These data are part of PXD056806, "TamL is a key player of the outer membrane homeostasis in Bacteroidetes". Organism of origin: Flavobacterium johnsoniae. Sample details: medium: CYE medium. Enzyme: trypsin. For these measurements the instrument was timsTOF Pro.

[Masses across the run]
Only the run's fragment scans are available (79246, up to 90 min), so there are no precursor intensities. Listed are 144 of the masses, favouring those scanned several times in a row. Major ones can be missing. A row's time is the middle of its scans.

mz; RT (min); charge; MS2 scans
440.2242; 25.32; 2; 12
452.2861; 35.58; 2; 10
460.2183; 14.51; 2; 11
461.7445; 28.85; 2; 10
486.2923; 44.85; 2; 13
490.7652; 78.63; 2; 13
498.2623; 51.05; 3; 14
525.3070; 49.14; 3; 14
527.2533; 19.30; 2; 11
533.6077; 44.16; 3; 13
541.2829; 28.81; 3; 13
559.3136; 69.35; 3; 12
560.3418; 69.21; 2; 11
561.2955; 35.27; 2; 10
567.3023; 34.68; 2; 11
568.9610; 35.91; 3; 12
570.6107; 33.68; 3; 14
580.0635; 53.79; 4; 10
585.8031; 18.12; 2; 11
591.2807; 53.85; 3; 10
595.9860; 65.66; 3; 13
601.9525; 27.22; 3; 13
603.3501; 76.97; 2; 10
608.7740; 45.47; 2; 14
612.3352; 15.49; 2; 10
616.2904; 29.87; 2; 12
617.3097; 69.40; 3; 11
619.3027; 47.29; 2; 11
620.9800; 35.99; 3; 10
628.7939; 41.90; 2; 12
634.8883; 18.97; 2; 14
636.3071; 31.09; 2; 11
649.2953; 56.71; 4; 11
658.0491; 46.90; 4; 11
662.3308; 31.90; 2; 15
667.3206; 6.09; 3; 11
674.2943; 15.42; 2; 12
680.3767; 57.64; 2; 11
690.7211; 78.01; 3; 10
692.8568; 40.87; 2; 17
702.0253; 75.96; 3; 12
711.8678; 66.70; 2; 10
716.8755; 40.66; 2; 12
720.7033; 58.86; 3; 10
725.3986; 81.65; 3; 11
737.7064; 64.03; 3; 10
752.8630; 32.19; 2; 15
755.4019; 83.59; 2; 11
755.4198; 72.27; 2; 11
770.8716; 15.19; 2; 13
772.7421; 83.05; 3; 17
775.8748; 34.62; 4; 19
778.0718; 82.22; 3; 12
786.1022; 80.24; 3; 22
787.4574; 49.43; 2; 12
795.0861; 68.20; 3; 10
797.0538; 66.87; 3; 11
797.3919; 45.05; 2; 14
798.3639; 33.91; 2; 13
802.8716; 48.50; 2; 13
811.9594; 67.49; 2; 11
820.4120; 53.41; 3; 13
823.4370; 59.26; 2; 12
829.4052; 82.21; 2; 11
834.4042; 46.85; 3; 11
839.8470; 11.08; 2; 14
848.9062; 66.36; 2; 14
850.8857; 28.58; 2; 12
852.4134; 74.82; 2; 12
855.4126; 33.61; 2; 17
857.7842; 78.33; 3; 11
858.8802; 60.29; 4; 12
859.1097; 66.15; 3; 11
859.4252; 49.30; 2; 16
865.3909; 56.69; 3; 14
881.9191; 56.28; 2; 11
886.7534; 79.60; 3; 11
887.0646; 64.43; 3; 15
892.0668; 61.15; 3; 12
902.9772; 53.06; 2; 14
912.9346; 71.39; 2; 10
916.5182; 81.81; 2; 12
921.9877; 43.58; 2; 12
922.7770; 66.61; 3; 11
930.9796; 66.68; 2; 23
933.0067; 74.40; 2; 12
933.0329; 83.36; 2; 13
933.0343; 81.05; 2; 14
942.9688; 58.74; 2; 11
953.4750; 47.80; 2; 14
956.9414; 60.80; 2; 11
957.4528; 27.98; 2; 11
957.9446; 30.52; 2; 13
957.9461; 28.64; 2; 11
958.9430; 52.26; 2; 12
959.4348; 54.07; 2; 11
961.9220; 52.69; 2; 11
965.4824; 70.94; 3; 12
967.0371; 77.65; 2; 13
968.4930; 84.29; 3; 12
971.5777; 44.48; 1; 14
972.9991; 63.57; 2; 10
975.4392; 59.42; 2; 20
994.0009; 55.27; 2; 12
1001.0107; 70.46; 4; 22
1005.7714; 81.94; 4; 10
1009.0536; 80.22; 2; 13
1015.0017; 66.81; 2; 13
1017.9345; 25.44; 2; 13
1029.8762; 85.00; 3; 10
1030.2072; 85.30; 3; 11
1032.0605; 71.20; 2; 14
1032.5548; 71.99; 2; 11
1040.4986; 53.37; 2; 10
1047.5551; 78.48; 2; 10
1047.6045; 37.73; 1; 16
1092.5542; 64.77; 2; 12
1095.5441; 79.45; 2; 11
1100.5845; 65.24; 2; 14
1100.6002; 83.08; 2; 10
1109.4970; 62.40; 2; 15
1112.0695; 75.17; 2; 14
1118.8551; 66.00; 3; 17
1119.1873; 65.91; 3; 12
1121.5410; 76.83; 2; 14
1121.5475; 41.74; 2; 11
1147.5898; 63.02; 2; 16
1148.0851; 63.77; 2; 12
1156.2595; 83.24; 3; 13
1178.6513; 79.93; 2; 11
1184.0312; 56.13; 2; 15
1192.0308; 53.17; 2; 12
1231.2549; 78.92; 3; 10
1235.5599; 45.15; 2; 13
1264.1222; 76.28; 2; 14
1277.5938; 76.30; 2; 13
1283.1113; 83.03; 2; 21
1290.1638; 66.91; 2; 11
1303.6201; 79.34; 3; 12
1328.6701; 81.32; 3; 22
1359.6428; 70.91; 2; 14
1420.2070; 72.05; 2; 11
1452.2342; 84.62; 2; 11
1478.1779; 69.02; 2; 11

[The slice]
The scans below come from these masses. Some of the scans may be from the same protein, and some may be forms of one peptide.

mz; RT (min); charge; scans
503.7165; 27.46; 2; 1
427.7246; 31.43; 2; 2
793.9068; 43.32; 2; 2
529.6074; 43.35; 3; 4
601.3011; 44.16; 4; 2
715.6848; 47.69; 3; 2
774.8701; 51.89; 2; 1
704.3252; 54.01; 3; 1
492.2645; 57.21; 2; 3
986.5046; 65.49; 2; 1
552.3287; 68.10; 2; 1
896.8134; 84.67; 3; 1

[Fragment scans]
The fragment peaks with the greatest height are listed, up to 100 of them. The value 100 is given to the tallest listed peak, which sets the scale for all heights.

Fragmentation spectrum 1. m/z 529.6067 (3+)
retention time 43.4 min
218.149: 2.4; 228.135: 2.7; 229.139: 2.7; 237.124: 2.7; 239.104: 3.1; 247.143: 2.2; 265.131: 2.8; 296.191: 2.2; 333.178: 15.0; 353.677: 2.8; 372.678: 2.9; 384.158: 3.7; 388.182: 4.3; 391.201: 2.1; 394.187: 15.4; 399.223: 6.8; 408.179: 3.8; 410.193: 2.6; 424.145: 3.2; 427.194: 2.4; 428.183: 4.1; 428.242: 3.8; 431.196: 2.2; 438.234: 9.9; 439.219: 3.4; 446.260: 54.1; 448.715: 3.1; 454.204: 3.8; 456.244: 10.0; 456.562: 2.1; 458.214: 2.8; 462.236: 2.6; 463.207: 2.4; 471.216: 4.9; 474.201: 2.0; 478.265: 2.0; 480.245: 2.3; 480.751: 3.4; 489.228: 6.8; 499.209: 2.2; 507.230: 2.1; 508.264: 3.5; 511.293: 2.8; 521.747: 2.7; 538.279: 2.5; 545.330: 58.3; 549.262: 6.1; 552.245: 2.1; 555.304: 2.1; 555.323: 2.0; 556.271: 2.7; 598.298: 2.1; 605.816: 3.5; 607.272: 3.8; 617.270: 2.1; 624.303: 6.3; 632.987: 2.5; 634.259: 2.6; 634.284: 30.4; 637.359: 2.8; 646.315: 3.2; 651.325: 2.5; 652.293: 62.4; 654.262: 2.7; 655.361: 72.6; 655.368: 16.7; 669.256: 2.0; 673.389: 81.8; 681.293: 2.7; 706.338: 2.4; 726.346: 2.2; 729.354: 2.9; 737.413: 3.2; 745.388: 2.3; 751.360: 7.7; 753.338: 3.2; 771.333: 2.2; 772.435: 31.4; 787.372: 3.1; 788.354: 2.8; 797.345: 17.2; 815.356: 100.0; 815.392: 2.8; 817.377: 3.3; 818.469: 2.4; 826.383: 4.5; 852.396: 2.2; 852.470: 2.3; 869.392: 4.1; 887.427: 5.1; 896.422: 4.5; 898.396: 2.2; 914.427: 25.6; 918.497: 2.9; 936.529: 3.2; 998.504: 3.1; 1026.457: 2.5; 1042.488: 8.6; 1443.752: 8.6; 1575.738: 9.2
Proposed peptide: SGDKTYYVQVIDAK [99%]
Annotation:
* 218.149 = y2
* 228.135 = int VQ
* 333.178 = y3
* 388.182 = b4
* 399.223 = int VIDA
* 408.179 = b7++
* 428.183 = int TYY
* 446.260 = y4
* 448.715 = b8-H2O++
* 456.244 = int QVID
* 471.216 = b5-H2O
* 489.228 = b5
* 521.747 = b9++
* 545.330 = y5
* 634.284 = b6-H2O
* 652.293 = b6
* 655.361 = y11-H2O++
* 655.368 = y6-H2O
* 673.389 = y6
* 797.345 = b7-H2O
* 815.356 = b7
* 896.422 = b8-H2O
* 914.427 = b8
* 918.497 = y8-NH3
* 1042.488 = b9

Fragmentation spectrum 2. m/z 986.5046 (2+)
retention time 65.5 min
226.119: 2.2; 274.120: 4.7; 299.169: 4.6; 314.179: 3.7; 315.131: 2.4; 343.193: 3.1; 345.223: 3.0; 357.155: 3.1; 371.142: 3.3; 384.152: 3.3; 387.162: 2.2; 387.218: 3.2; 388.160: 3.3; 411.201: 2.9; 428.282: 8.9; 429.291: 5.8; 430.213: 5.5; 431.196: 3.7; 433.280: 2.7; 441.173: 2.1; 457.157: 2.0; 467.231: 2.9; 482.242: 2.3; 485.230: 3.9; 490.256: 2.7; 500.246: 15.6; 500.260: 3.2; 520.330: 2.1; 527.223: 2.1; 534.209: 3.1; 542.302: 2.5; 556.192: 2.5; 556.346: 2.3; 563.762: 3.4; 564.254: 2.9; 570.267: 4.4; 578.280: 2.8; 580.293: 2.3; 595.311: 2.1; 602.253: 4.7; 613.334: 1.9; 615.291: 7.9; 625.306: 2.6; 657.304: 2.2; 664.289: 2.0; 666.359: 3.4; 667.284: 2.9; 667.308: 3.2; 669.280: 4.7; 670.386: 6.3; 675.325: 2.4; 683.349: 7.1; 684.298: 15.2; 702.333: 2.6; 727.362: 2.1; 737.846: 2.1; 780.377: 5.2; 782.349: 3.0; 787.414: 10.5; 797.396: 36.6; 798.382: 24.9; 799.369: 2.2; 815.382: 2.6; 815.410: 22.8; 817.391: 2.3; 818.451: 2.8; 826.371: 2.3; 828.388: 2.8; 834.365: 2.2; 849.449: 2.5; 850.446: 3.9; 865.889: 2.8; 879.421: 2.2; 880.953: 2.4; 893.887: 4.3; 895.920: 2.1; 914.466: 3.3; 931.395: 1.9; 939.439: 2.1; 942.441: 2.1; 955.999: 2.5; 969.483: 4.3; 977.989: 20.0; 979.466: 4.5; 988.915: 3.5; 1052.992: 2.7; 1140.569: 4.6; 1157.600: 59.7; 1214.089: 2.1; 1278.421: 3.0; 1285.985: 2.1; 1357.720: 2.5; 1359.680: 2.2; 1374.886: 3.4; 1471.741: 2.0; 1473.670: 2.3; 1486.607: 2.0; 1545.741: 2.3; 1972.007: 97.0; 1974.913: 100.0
Proposed peptide: AMALNNSIPNEFNQPAIK [90%]
Annotation:
* 274.120 = b3
* 299.169 = int ALN
* 411.201 = int NQPA
* 428.282 = y4
* 430.213 = int MALN
* 556.346 = y5
* 602.253 = int PNEFN
* 615.291 = b6
* 670.386 = y6
* 702.333 = b7
* 727.362 = y13-H2O++
* 787.414 = a8
* 797.396 = b8-H2O
* 798.382 = b8-NH3
* 815.410 = b8
* 977.989 = p-NH3++
* 1140.569 = y10-NH3
* 1157.600 = y10
* 1357.720 = y12
* 1471.741 = y13
* 1972.007 = p

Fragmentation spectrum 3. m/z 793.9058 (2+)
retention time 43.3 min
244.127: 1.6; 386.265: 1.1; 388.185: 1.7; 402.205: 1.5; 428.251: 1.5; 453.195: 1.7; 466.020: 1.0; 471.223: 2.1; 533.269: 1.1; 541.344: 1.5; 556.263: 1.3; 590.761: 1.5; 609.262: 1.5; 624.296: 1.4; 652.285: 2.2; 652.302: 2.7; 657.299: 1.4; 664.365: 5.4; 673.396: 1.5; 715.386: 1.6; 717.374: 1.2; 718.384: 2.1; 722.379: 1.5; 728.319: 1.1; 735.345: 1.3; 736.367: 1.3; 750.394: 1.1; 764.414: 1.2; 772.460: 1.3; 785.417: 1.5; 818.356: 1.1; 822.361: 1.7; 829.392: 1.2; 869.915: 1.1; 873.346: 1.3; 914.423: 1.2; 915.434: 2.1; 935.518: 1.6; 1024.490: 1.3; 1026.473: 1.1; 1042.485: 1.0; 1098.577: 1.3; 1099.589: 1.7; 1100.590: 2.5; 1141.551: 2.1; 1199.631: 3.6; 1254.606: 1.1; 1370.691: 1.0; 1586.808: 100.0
Same neutral mass as scan 1, in a different charge state and at about the same time. The peaks in common include scan 1's b4, b6, b8, b9 and y6.
Proposed peptide: SGDKTYYVQVIDAK [99%]
Annotation:
* 388.185 = b4
* 428.251 = y4-H2O
* 471.223 = b5-H2O
* 624.296 = a6
* 652.302 = b6
* 664.365 = y11++
* 673.396 = y6
* 750.394 = y13++
* 772.460 = y7
* 914.423 = b8
* 935.518 = y8
* 1024.490 = b9-H2O
* 1042.485 = b9
* 1098.577 = y9
* 1099.589 = y9 13C
* 1141.551 = b10
* 1199.631 = y10
* 1586.808 = p

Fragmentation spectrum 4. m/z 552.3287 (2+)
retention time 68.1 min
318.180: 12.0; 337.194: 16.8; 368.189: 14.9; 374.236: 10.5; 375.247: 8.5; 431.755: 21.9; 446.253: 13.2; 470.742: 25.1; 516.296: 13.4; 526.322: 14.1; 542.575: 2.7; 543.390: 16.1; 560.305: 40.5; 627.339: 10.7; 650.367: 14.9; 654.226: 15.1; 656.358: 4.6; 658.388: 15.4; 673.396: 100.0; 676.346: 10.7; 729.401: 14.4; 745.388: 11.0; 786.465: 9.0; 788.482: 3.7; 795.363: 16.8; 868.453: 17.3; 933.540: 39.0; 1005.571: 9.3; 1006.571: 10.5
Proposed peptide: VAFLIGEINK [99%]
Annotation:
* 318.180 = b3
* 337.194 = y6++
* 374.236 = y3
* 560.305 = y5
* 656.358 = y6-NH3
* 673.396 = y6
* 786.465 = y7
* 933.540 = y8

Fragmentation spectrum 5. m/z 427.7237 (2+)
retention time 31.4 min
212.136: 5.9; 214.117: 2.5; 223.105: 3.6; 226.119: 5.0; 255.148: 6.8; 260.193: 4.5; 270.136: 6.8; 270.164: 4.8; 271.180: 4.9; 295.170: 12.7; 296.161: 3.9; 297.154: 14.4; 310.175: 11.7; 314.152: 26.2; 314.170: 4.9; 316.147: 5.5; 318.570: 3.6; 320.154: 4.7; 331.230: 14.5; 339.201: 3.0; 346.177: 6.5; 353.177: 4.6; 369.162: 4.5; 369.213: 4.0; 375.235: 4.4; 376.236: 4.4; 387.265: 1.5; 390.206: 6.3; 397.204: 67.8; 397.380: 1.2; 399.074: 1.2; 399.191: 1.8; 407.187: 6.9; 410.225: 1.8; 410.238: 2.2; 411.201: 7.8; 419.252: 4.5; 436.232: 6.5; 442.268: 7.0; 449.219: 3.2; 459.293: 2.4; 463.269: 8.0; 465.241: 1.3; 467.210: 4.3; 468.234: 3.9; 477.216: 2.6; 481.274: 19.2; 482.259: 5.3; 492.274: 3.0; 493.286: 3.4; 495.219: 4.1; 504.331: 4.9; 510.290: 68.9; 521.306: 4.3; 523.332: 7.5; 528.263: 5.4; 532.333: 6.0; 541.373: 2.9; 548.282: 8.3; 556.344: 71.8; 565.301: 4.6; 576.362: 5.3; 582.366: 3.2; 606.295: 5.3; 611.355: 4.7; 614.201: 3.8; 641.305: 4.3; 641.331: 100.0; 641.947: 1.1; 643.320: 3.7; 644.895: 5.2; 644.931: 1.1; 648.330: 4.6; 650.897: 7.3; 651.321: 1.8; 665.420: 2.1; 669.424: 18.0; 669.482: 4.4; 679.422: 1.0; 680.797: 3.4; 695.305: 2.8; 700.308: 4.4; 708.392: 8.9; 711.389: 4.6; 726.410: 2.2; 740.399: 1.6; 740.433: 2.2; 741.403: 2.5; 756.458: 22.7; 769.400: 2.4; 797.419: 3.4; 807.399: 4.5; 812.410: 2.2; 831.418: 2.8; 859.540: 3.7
Proposed peptide: GGVMISYK [99%]
Annotation:
* 214.117 = b3
* 310.175 = y2
* 390.206 = y7-H2O++
* 397.204 = y3
* 492.274 = y4-H2O
* 510.290 = y4
* 641.331 = y5
* 740.399 = y6
* 797.419 = y7

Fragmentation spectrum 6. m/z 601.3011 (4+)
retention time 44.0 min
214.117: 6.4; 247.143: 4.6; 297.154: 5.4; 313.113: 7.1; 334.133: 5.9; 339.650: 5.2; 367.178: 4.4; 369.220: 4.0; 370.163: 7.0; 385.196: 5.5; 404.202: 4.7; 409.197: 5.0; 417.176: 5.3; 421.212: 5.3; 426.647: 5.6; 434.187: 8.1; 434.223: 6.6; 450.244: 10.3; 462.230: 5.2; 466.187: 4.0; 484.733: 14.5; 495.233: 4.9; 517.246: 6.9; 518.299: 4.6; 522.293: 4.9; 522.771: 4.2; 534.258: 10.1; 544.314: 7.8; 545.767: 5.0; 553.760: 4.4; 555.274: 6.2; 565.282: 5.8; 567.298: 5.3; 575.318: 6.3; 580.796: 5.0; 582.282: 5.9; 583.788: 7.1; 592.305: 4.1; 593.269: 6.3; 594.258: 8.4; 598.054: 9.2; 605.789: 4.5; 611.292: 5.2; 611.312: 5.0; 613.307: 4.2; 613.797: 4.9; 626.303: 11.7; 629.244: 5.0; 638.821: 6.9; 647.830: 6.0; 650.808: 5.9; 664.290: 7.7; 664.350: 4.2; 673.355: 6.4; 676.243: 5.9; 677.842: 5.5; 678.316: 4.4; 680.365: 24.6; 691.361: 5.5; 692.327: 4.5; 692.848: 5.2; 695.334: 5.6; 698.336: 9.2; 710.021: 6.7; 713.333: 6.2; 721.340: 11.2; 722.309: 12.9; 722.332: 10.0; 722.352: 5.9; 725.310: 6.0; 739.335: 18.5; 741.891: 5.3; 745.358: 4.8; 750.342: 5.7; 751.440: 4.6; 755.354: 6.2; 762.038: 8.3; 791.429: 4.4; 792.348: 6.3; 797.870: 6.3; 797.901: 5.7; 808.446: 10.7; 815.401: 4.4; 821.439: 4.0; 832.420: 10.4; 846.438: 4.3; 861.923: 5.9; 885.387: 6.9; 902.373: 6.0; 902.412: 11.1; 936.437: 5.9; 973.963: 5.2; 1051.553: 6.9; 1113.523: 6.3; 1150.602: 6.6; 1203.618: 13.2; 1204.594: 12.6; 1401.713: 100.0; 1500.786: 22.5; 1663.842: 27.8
Proposed peptide: EKYNGFYVGGHVGADKYELQK [90%]
Annotation:
* 214.117 = int VGG
* 421.212 = b3
* 517.246 = b4-H2O
* 534.258 = int YELQ
* 567.298 = y10-NH3++
* 680.365 = y5
* 692.848 = y13-NH3++
* 710.021 = b19+++
* 721.340 = b6-H2O
* 722.309 = b6-NH3
* 739.335 = b6
* 741.891 = y14-H2O++
* 791.429 = y6-NH3
* 797.870 = b15++
* 808.446 = y6
* 832.420 = y15++
* 861.923 = b16++
* 885.387 = b7-NH3
* 902.412 = b7
* 1051.553 = y9
* 1150.602 = y10
* 1401.713 = y13
* 1500.786 = y14
* 1663.842 = y15

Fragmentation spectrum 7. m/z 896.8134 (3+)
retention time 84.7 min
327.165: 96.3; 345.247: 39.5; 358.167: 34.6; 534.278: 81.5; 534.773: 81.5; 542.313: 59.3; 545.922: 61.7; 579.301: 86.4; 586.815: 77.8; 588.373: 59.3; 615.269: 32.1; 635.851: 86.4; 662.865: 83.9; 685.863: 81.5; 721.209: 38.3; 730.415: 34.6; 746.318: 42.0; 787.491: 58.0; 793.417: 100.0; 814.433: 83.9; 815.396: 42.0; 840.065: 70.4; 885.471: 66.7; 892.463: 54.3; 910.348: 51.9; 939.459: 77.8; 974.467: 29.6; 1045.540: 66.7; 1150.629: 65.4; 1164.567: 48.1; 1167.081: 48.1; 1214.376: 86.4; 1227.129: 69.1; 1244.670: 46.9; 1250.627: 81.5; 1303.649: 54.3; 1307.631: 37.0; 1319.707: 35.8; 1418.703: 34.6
Proposed peptide: STAISKKAMALNNSIPNEFNQPAIK with an M+1 precursor [35%]
Annotation:
* 579.301 = y10++
* 635.851 = y11++
* 793.417 = y14++
* 814.433 = b16++
* 885.471 = y16++

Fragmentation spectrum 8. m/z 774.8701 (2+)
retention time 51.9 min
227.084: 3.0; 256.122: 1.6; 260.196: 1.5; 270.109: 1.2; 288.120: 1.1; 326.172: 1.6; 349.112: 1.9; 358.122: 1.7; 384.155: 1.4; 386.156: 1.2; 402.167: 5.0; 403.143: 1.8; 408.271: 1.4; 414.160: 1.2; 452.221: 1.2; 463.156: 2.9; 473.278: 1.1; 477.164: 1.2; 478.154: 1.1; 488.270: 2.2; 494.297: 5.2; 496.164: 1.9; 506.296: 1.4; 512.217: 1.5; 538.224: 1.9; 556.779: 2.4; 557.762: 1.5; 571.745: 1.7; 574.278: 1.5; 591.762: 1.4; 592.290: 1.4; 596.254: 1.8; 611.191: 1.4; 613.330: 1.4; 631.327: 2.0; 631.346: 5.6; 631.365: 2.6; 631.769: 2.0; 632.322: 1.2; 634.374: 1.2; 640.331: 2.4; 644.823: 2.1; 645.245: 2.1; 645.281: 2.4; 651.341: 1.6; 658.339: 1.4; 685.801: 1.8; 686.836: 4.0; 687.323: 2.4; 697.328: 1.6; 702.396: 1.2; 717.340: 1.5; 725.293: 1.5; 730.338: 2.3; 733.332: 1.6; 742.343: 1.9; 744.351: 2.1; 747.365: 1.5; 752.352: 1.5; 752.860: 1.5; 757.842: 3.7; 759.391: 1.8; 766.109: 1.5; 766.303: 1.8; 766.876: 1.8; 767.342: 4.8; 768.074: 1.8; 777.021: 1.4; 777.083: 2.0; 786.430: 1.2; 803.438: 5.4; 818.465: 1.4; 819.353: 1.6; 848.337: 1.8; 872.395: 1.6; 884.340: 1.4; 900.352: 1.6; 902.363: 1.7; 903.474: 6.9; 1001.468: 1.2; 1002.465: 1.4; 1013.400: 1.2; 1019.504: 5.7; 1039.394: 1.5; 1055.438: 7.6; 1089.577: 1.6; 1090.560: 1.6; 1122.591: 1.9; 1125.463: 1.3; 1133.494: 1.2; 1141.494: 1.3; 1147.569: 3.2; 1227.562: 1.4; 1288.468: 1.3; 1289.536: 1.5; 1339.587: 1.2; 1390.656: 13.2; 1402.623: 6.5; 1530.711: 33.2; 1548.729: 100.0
Proposed peptide: GTENQDTTAHSFLK [99%]
Annotation:
* 260.196 = y2
* 270.109 = b3-H2O
* 288.120 = b3
* 384.155 = b4-H2O
* 402.167 = b4
* 494.297 = y4
* 512.217 = b5-H2O
* 571.745 = b11++
* 631.365 = y5
* 645.245 = b6
* 645.281 = b12++
* 686.836 = y12-H2O++
* 687.323 = y12-NH3++
* 702.396 = y6
* 786.430 = y7-NH3
* 803.438 = y7
* 900.352 = b9-H2O
* 1019.504 = y9
* 1055.438 = b10
* 1125.463 = b11-NH3
* 1147.569 = y10
* 1289.536 = b12
* 1390.656 = y12
* 1402.623 = b13
* 1548.729 = p

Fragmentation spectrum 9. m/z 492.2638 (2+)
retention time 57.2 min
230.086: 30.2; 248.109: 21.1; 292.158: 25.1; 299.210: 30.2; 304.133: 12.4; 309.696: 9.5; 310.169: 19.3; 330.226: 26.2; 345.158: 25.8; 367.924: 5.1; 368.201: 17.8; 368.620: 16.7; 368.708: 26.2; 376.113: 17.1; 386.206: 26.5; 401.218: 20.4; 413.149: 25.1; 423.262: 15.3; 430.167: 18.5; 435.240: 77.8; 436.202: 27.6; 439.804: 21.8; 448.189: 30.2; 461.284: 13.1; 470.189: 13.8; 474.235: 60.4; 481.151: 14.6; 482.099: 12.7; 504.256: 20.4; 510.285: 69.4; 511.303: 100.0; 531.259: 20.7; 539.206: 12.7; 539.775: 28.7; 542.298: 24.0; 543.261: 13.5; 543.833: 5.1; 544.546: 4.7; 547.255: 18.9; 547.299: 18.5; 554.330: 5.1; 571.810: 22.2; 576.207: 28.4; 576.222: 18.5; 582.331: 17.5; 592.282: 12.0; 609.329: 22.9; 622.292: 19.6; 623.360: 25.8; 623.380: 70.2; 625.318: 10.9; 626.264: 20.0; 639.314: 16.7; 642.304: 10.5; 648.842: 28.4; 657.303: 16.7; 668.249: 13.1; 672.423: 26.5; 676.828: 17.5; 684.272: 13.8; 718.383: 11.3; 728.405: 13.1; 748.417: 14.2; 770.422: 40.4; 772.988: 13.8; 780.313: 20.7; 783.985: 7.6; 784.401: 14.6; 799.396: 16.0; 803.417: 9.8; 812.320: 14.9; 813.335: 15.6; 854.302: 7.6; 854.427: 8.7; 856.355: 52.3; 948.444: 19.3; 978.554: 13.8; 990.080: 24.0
Proposed peptide: GGVM[Oxidation]ISYKL [99%]
Annotation:
* 304.133 = int GVM[Oxidation]
* 423.262 = y3
* 435.240 = y7++
* 474.235 = b5
* 510.285 = y4
* 543.261 = b6-H2O
* 623.380 = y5
* 770.422 = y6

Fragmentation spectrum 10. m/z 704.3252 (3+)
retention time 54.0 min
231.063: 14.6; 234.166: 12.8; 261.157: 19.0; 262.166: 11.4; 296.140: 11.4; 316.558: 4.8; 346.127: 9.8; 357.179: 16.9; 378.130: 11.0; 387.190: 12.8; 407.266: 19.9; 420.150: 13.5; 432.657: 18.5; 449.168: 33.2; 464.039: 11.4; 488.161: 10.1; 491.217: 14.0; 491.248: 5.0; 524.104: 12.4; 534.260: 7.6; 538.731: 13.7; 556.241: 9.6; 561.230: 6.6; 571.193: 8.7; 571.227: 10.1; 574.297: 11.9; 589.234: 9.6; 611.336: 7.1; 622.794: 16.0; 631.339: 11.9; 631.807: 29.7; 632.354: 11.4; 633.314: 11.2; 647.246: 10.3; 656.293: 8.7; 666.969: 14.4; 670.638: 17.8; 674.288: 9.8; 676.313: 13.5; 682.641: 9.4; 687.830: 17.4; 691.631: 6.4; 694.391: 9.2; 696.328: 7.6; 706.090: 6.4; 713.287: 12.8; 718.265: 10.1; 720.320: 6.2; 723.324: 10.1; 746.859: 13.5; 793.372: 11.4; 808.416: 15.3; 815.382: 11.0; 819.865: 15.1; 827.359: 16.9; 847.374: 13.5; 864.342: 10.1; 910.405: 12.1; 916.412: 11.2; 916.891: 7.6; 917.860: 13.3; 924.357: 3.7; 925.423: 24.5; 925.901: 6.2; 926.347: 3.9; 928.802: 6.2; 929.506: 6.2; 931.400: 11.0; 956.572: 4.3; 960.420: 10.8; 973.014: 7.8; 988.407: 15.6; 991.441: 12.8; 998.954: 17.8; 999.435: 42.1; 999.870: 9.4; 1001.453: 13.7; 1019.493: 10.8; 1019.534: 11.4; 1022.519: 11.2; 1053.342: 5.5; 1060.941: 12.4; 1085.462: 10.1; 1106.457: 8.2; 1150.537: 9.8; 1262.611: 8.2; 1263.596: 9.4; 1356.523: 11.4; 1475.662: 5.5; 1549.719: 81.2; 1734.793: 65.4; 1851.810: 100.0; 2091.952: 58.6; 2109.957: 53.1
Proposed peptide: IFDDAGTEN[Deamidated]QDTTAHSFLK [85%]; or IFDDAGTENQ[Deamidated]DTTAHSFLK [10%]
The site of the modification is ambiguous.
Annotation under the best match:
* 261.157 = b2
* 346.127 = int TEN[Deamidated]
* 378.130 = int FDD
* 407.266 = y3
* 449.168 = int FDDA
* 488.161 = int EN[Deamidated]QD
* 491.217 = b4
* 574.297 = y10++
* 622.794 = y11-H2O++
* 631.807 = y11++
* 696.328 = y12++
* 720.320 = b7
* 746.859 = y13++
* 916.891 = y17-H2O++
* 917.860 = b17-NH3++
* 925.901 = y17++
* 999.435 = y18++
* 1019.534 = y9
* 1262.611 = y11
* 1475.662 = y13-NH3
* 1549.719 = y14

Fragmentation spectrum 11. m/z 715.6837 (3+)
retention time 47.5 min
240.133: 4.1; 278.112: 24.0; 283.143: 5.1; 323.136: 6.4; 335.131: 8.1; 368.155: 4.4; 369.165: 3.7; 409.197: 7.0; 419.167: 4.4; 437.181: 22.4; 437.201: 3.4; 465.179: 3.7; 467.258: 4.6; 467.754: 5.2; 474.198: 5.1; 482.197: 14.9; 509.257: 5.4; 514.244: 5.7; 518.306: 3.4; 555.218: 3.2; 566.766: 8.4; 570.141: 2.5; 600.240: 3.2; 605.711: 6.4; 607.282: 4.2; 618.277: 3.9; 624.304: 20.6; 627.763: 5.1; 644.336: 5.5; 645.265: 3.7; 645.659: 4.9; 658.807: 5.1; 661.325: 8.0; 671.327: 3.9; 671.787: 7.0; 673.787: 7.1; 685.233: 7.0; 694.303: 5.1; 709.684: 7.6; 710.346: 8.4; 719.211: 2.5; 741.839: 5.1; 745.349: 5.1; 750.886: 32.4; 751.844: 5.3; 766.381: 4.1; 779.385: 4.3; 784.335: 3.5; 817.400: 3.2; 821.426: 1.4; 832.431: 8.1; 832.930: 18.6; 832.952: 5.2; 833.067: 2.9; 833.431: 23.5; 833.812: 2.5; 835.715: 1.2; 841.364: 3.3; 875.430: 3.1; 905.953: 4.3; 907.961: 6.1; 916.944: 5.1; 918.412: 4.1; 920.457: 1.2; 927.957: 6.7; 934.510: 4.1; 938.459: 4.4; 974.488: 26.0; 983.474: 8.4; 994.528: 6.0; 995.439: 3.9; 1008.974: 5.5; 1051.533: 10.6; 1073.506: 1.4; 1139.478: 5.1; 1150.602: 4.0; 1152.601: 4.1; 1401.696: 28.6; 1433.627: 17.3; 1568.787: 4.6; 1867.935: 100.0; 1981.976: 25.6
Against scan 6, the neutral mass is about 257.15 Da lighter. Recurring here: that scan's y9, y10, y13 and y15++. Shifted by that mass: scan 6's b6 to 482.197 (b4 here), b7 to 645.265 (b5 here).
Proposed peptide: YNGFYVGGHVGADKYELQK [99%]
Annotation:
* 278.112 = b2
* 335.131 = b3
* 465.179 = b4-NH3
* 482.197 = b4
* 644.336 = y11++
* 645.265 = b5
* 661.325 = y18+++
* 709.684 = p-H2O+++
* 750.886 = y14++
* 784.335 = b7-NH3
* 832.431 = y15++
* 841.364 = b8-NH3
* 905.953 = y16++
* 994.528 = y8
* 995.439 = b9
* 1051.533 = y9
* 1150.602 = y10
* 1401.696 = y13
* 1867.935 = y17
* 1981.976 = y18

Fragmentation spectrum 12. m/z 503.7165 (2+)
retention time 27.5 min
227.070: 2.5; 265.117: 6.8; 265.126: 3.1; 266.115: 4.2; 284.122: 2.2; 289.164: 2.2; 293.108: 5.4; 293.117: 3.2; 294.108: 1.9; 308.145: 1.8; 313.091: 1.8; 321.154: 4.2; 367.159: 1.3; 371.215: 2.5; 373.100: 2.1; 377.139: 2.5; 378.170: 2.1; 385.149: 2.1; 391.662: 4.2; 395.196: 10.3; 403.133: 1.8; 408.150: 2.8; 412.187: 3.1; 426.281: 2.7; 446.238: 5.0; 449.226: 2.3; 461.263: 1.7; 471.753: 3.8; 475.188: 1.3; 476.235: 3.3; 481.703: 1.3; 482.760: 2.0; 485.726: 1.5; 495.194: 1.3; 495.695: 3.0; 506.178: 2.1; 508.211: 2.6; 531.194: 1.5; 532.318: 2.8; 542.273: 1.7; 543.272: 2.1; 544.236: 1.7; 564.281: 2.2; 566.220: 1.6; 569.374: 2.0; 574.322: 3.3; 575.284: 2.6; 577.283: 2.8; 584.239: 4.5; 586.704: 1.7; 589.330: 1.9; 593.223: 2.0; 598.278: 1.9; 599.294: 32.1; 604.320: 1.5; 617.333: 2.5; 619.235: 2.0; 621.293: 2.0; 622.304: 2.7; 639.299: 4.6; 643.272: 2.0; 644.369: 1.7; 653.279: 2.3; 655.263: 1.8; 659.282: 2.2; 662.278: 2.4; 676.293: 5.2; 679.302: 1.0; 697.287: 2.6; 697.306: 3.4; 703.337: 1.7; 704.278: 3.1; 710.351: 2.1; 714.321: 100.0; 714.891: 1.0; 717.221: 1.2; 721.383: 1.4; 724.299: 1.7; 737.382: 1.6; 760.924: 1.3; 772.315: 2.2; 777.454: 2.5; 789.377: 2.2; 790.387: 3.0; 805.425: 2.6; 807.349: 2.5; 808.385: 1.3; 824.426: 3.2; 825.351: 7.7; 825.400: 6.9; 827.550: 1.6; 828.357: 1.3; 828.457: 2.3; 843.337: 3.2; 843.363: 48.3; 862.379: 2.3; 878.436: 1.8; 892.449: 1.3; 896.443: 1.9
Proposed peptide: YEDGFGYR [99%]
Annotation:
* 265.117 = a2
* 293.117 = b2
* 321.154 = y2-NH3
* 542.273 = y4
* 599.294 = y5
* 714.321 = y6
* 825.351 = y7-H2O
* 843.363 = y7

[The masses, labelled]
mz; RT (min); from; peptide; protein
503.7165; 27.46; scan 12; YEDGFGYR; DUF3575 domain-containing protein (A5FEB5)
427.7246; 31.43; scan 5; GGVMISYK; DUF3575 domain-containing protein (A5FEB5)
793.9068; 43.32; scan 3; SGDKTYYVQVIDAK; Chromosome partitioning protein ParA (A0A1M6XSP6)
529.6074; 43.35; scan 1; SGDKTYYVQVIDAK; Chromosome partitioning protein ParA (A0A1M6XSP6)
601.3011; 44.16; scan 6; EKYNGFYVGGHVGADKYELQK; DUF3575 domain-containing protein (A5FEB5)
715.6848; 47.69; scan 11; YNGFYVGGHVGADKYELQK; DUF3575 domain-containing protein (A5FEB5)
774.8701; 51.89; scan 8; GTENQDTTAHSFLK; Uracil phosphoribosyltransferase (A0A1M6PUK5)
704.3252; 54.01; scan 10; IFDDAGTEN[Deamidated]QDTTAHSFLK (site uncertain); Uracil phosphoribosyltransferase (A0A1M6PUK5)
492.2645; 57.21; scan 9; GGVM[Oxidation]ISYKL; DUF3575 domain-containing protein (A5FEB5)
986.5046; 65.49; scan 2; AMALNNSIPNEFNQPAIK; Lipoprotein (A0A1M5H8S4)
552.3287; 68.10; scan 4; VAFLIGEINK; Lipoprotein (A0A1M5H8S4)
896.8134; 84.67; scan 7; STAISKKAMALNNSIPNEFNQPAIK with an M+1 precursor (only a guess); Lipoprotein (A0A1M5H8S4), if the peptide is right

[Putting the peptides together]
- Scans 2 and 4: 2 peptides of Lipoprotein (SAMN05444388_101747, A0A1M5H8S4). These scans cover residues 97-114 and 141-150 of its 202 residues. Scan 7 may belong here too.
- Scans 5, 6, 9, 11 and 12: 5 peptides of DUF3575 domain-containing protein (Fjoh_3440, A5FEB5). These scans cover residues 81-101, 110-117 and 176-184 of its 184 residues.
- Scans 8 and 10: 2 peptides of Uracil phosphoribosyltransferase (SAMN05444388_101904, A0A1M6PUK5). These scans cover residues 58-76 of its 76 residues.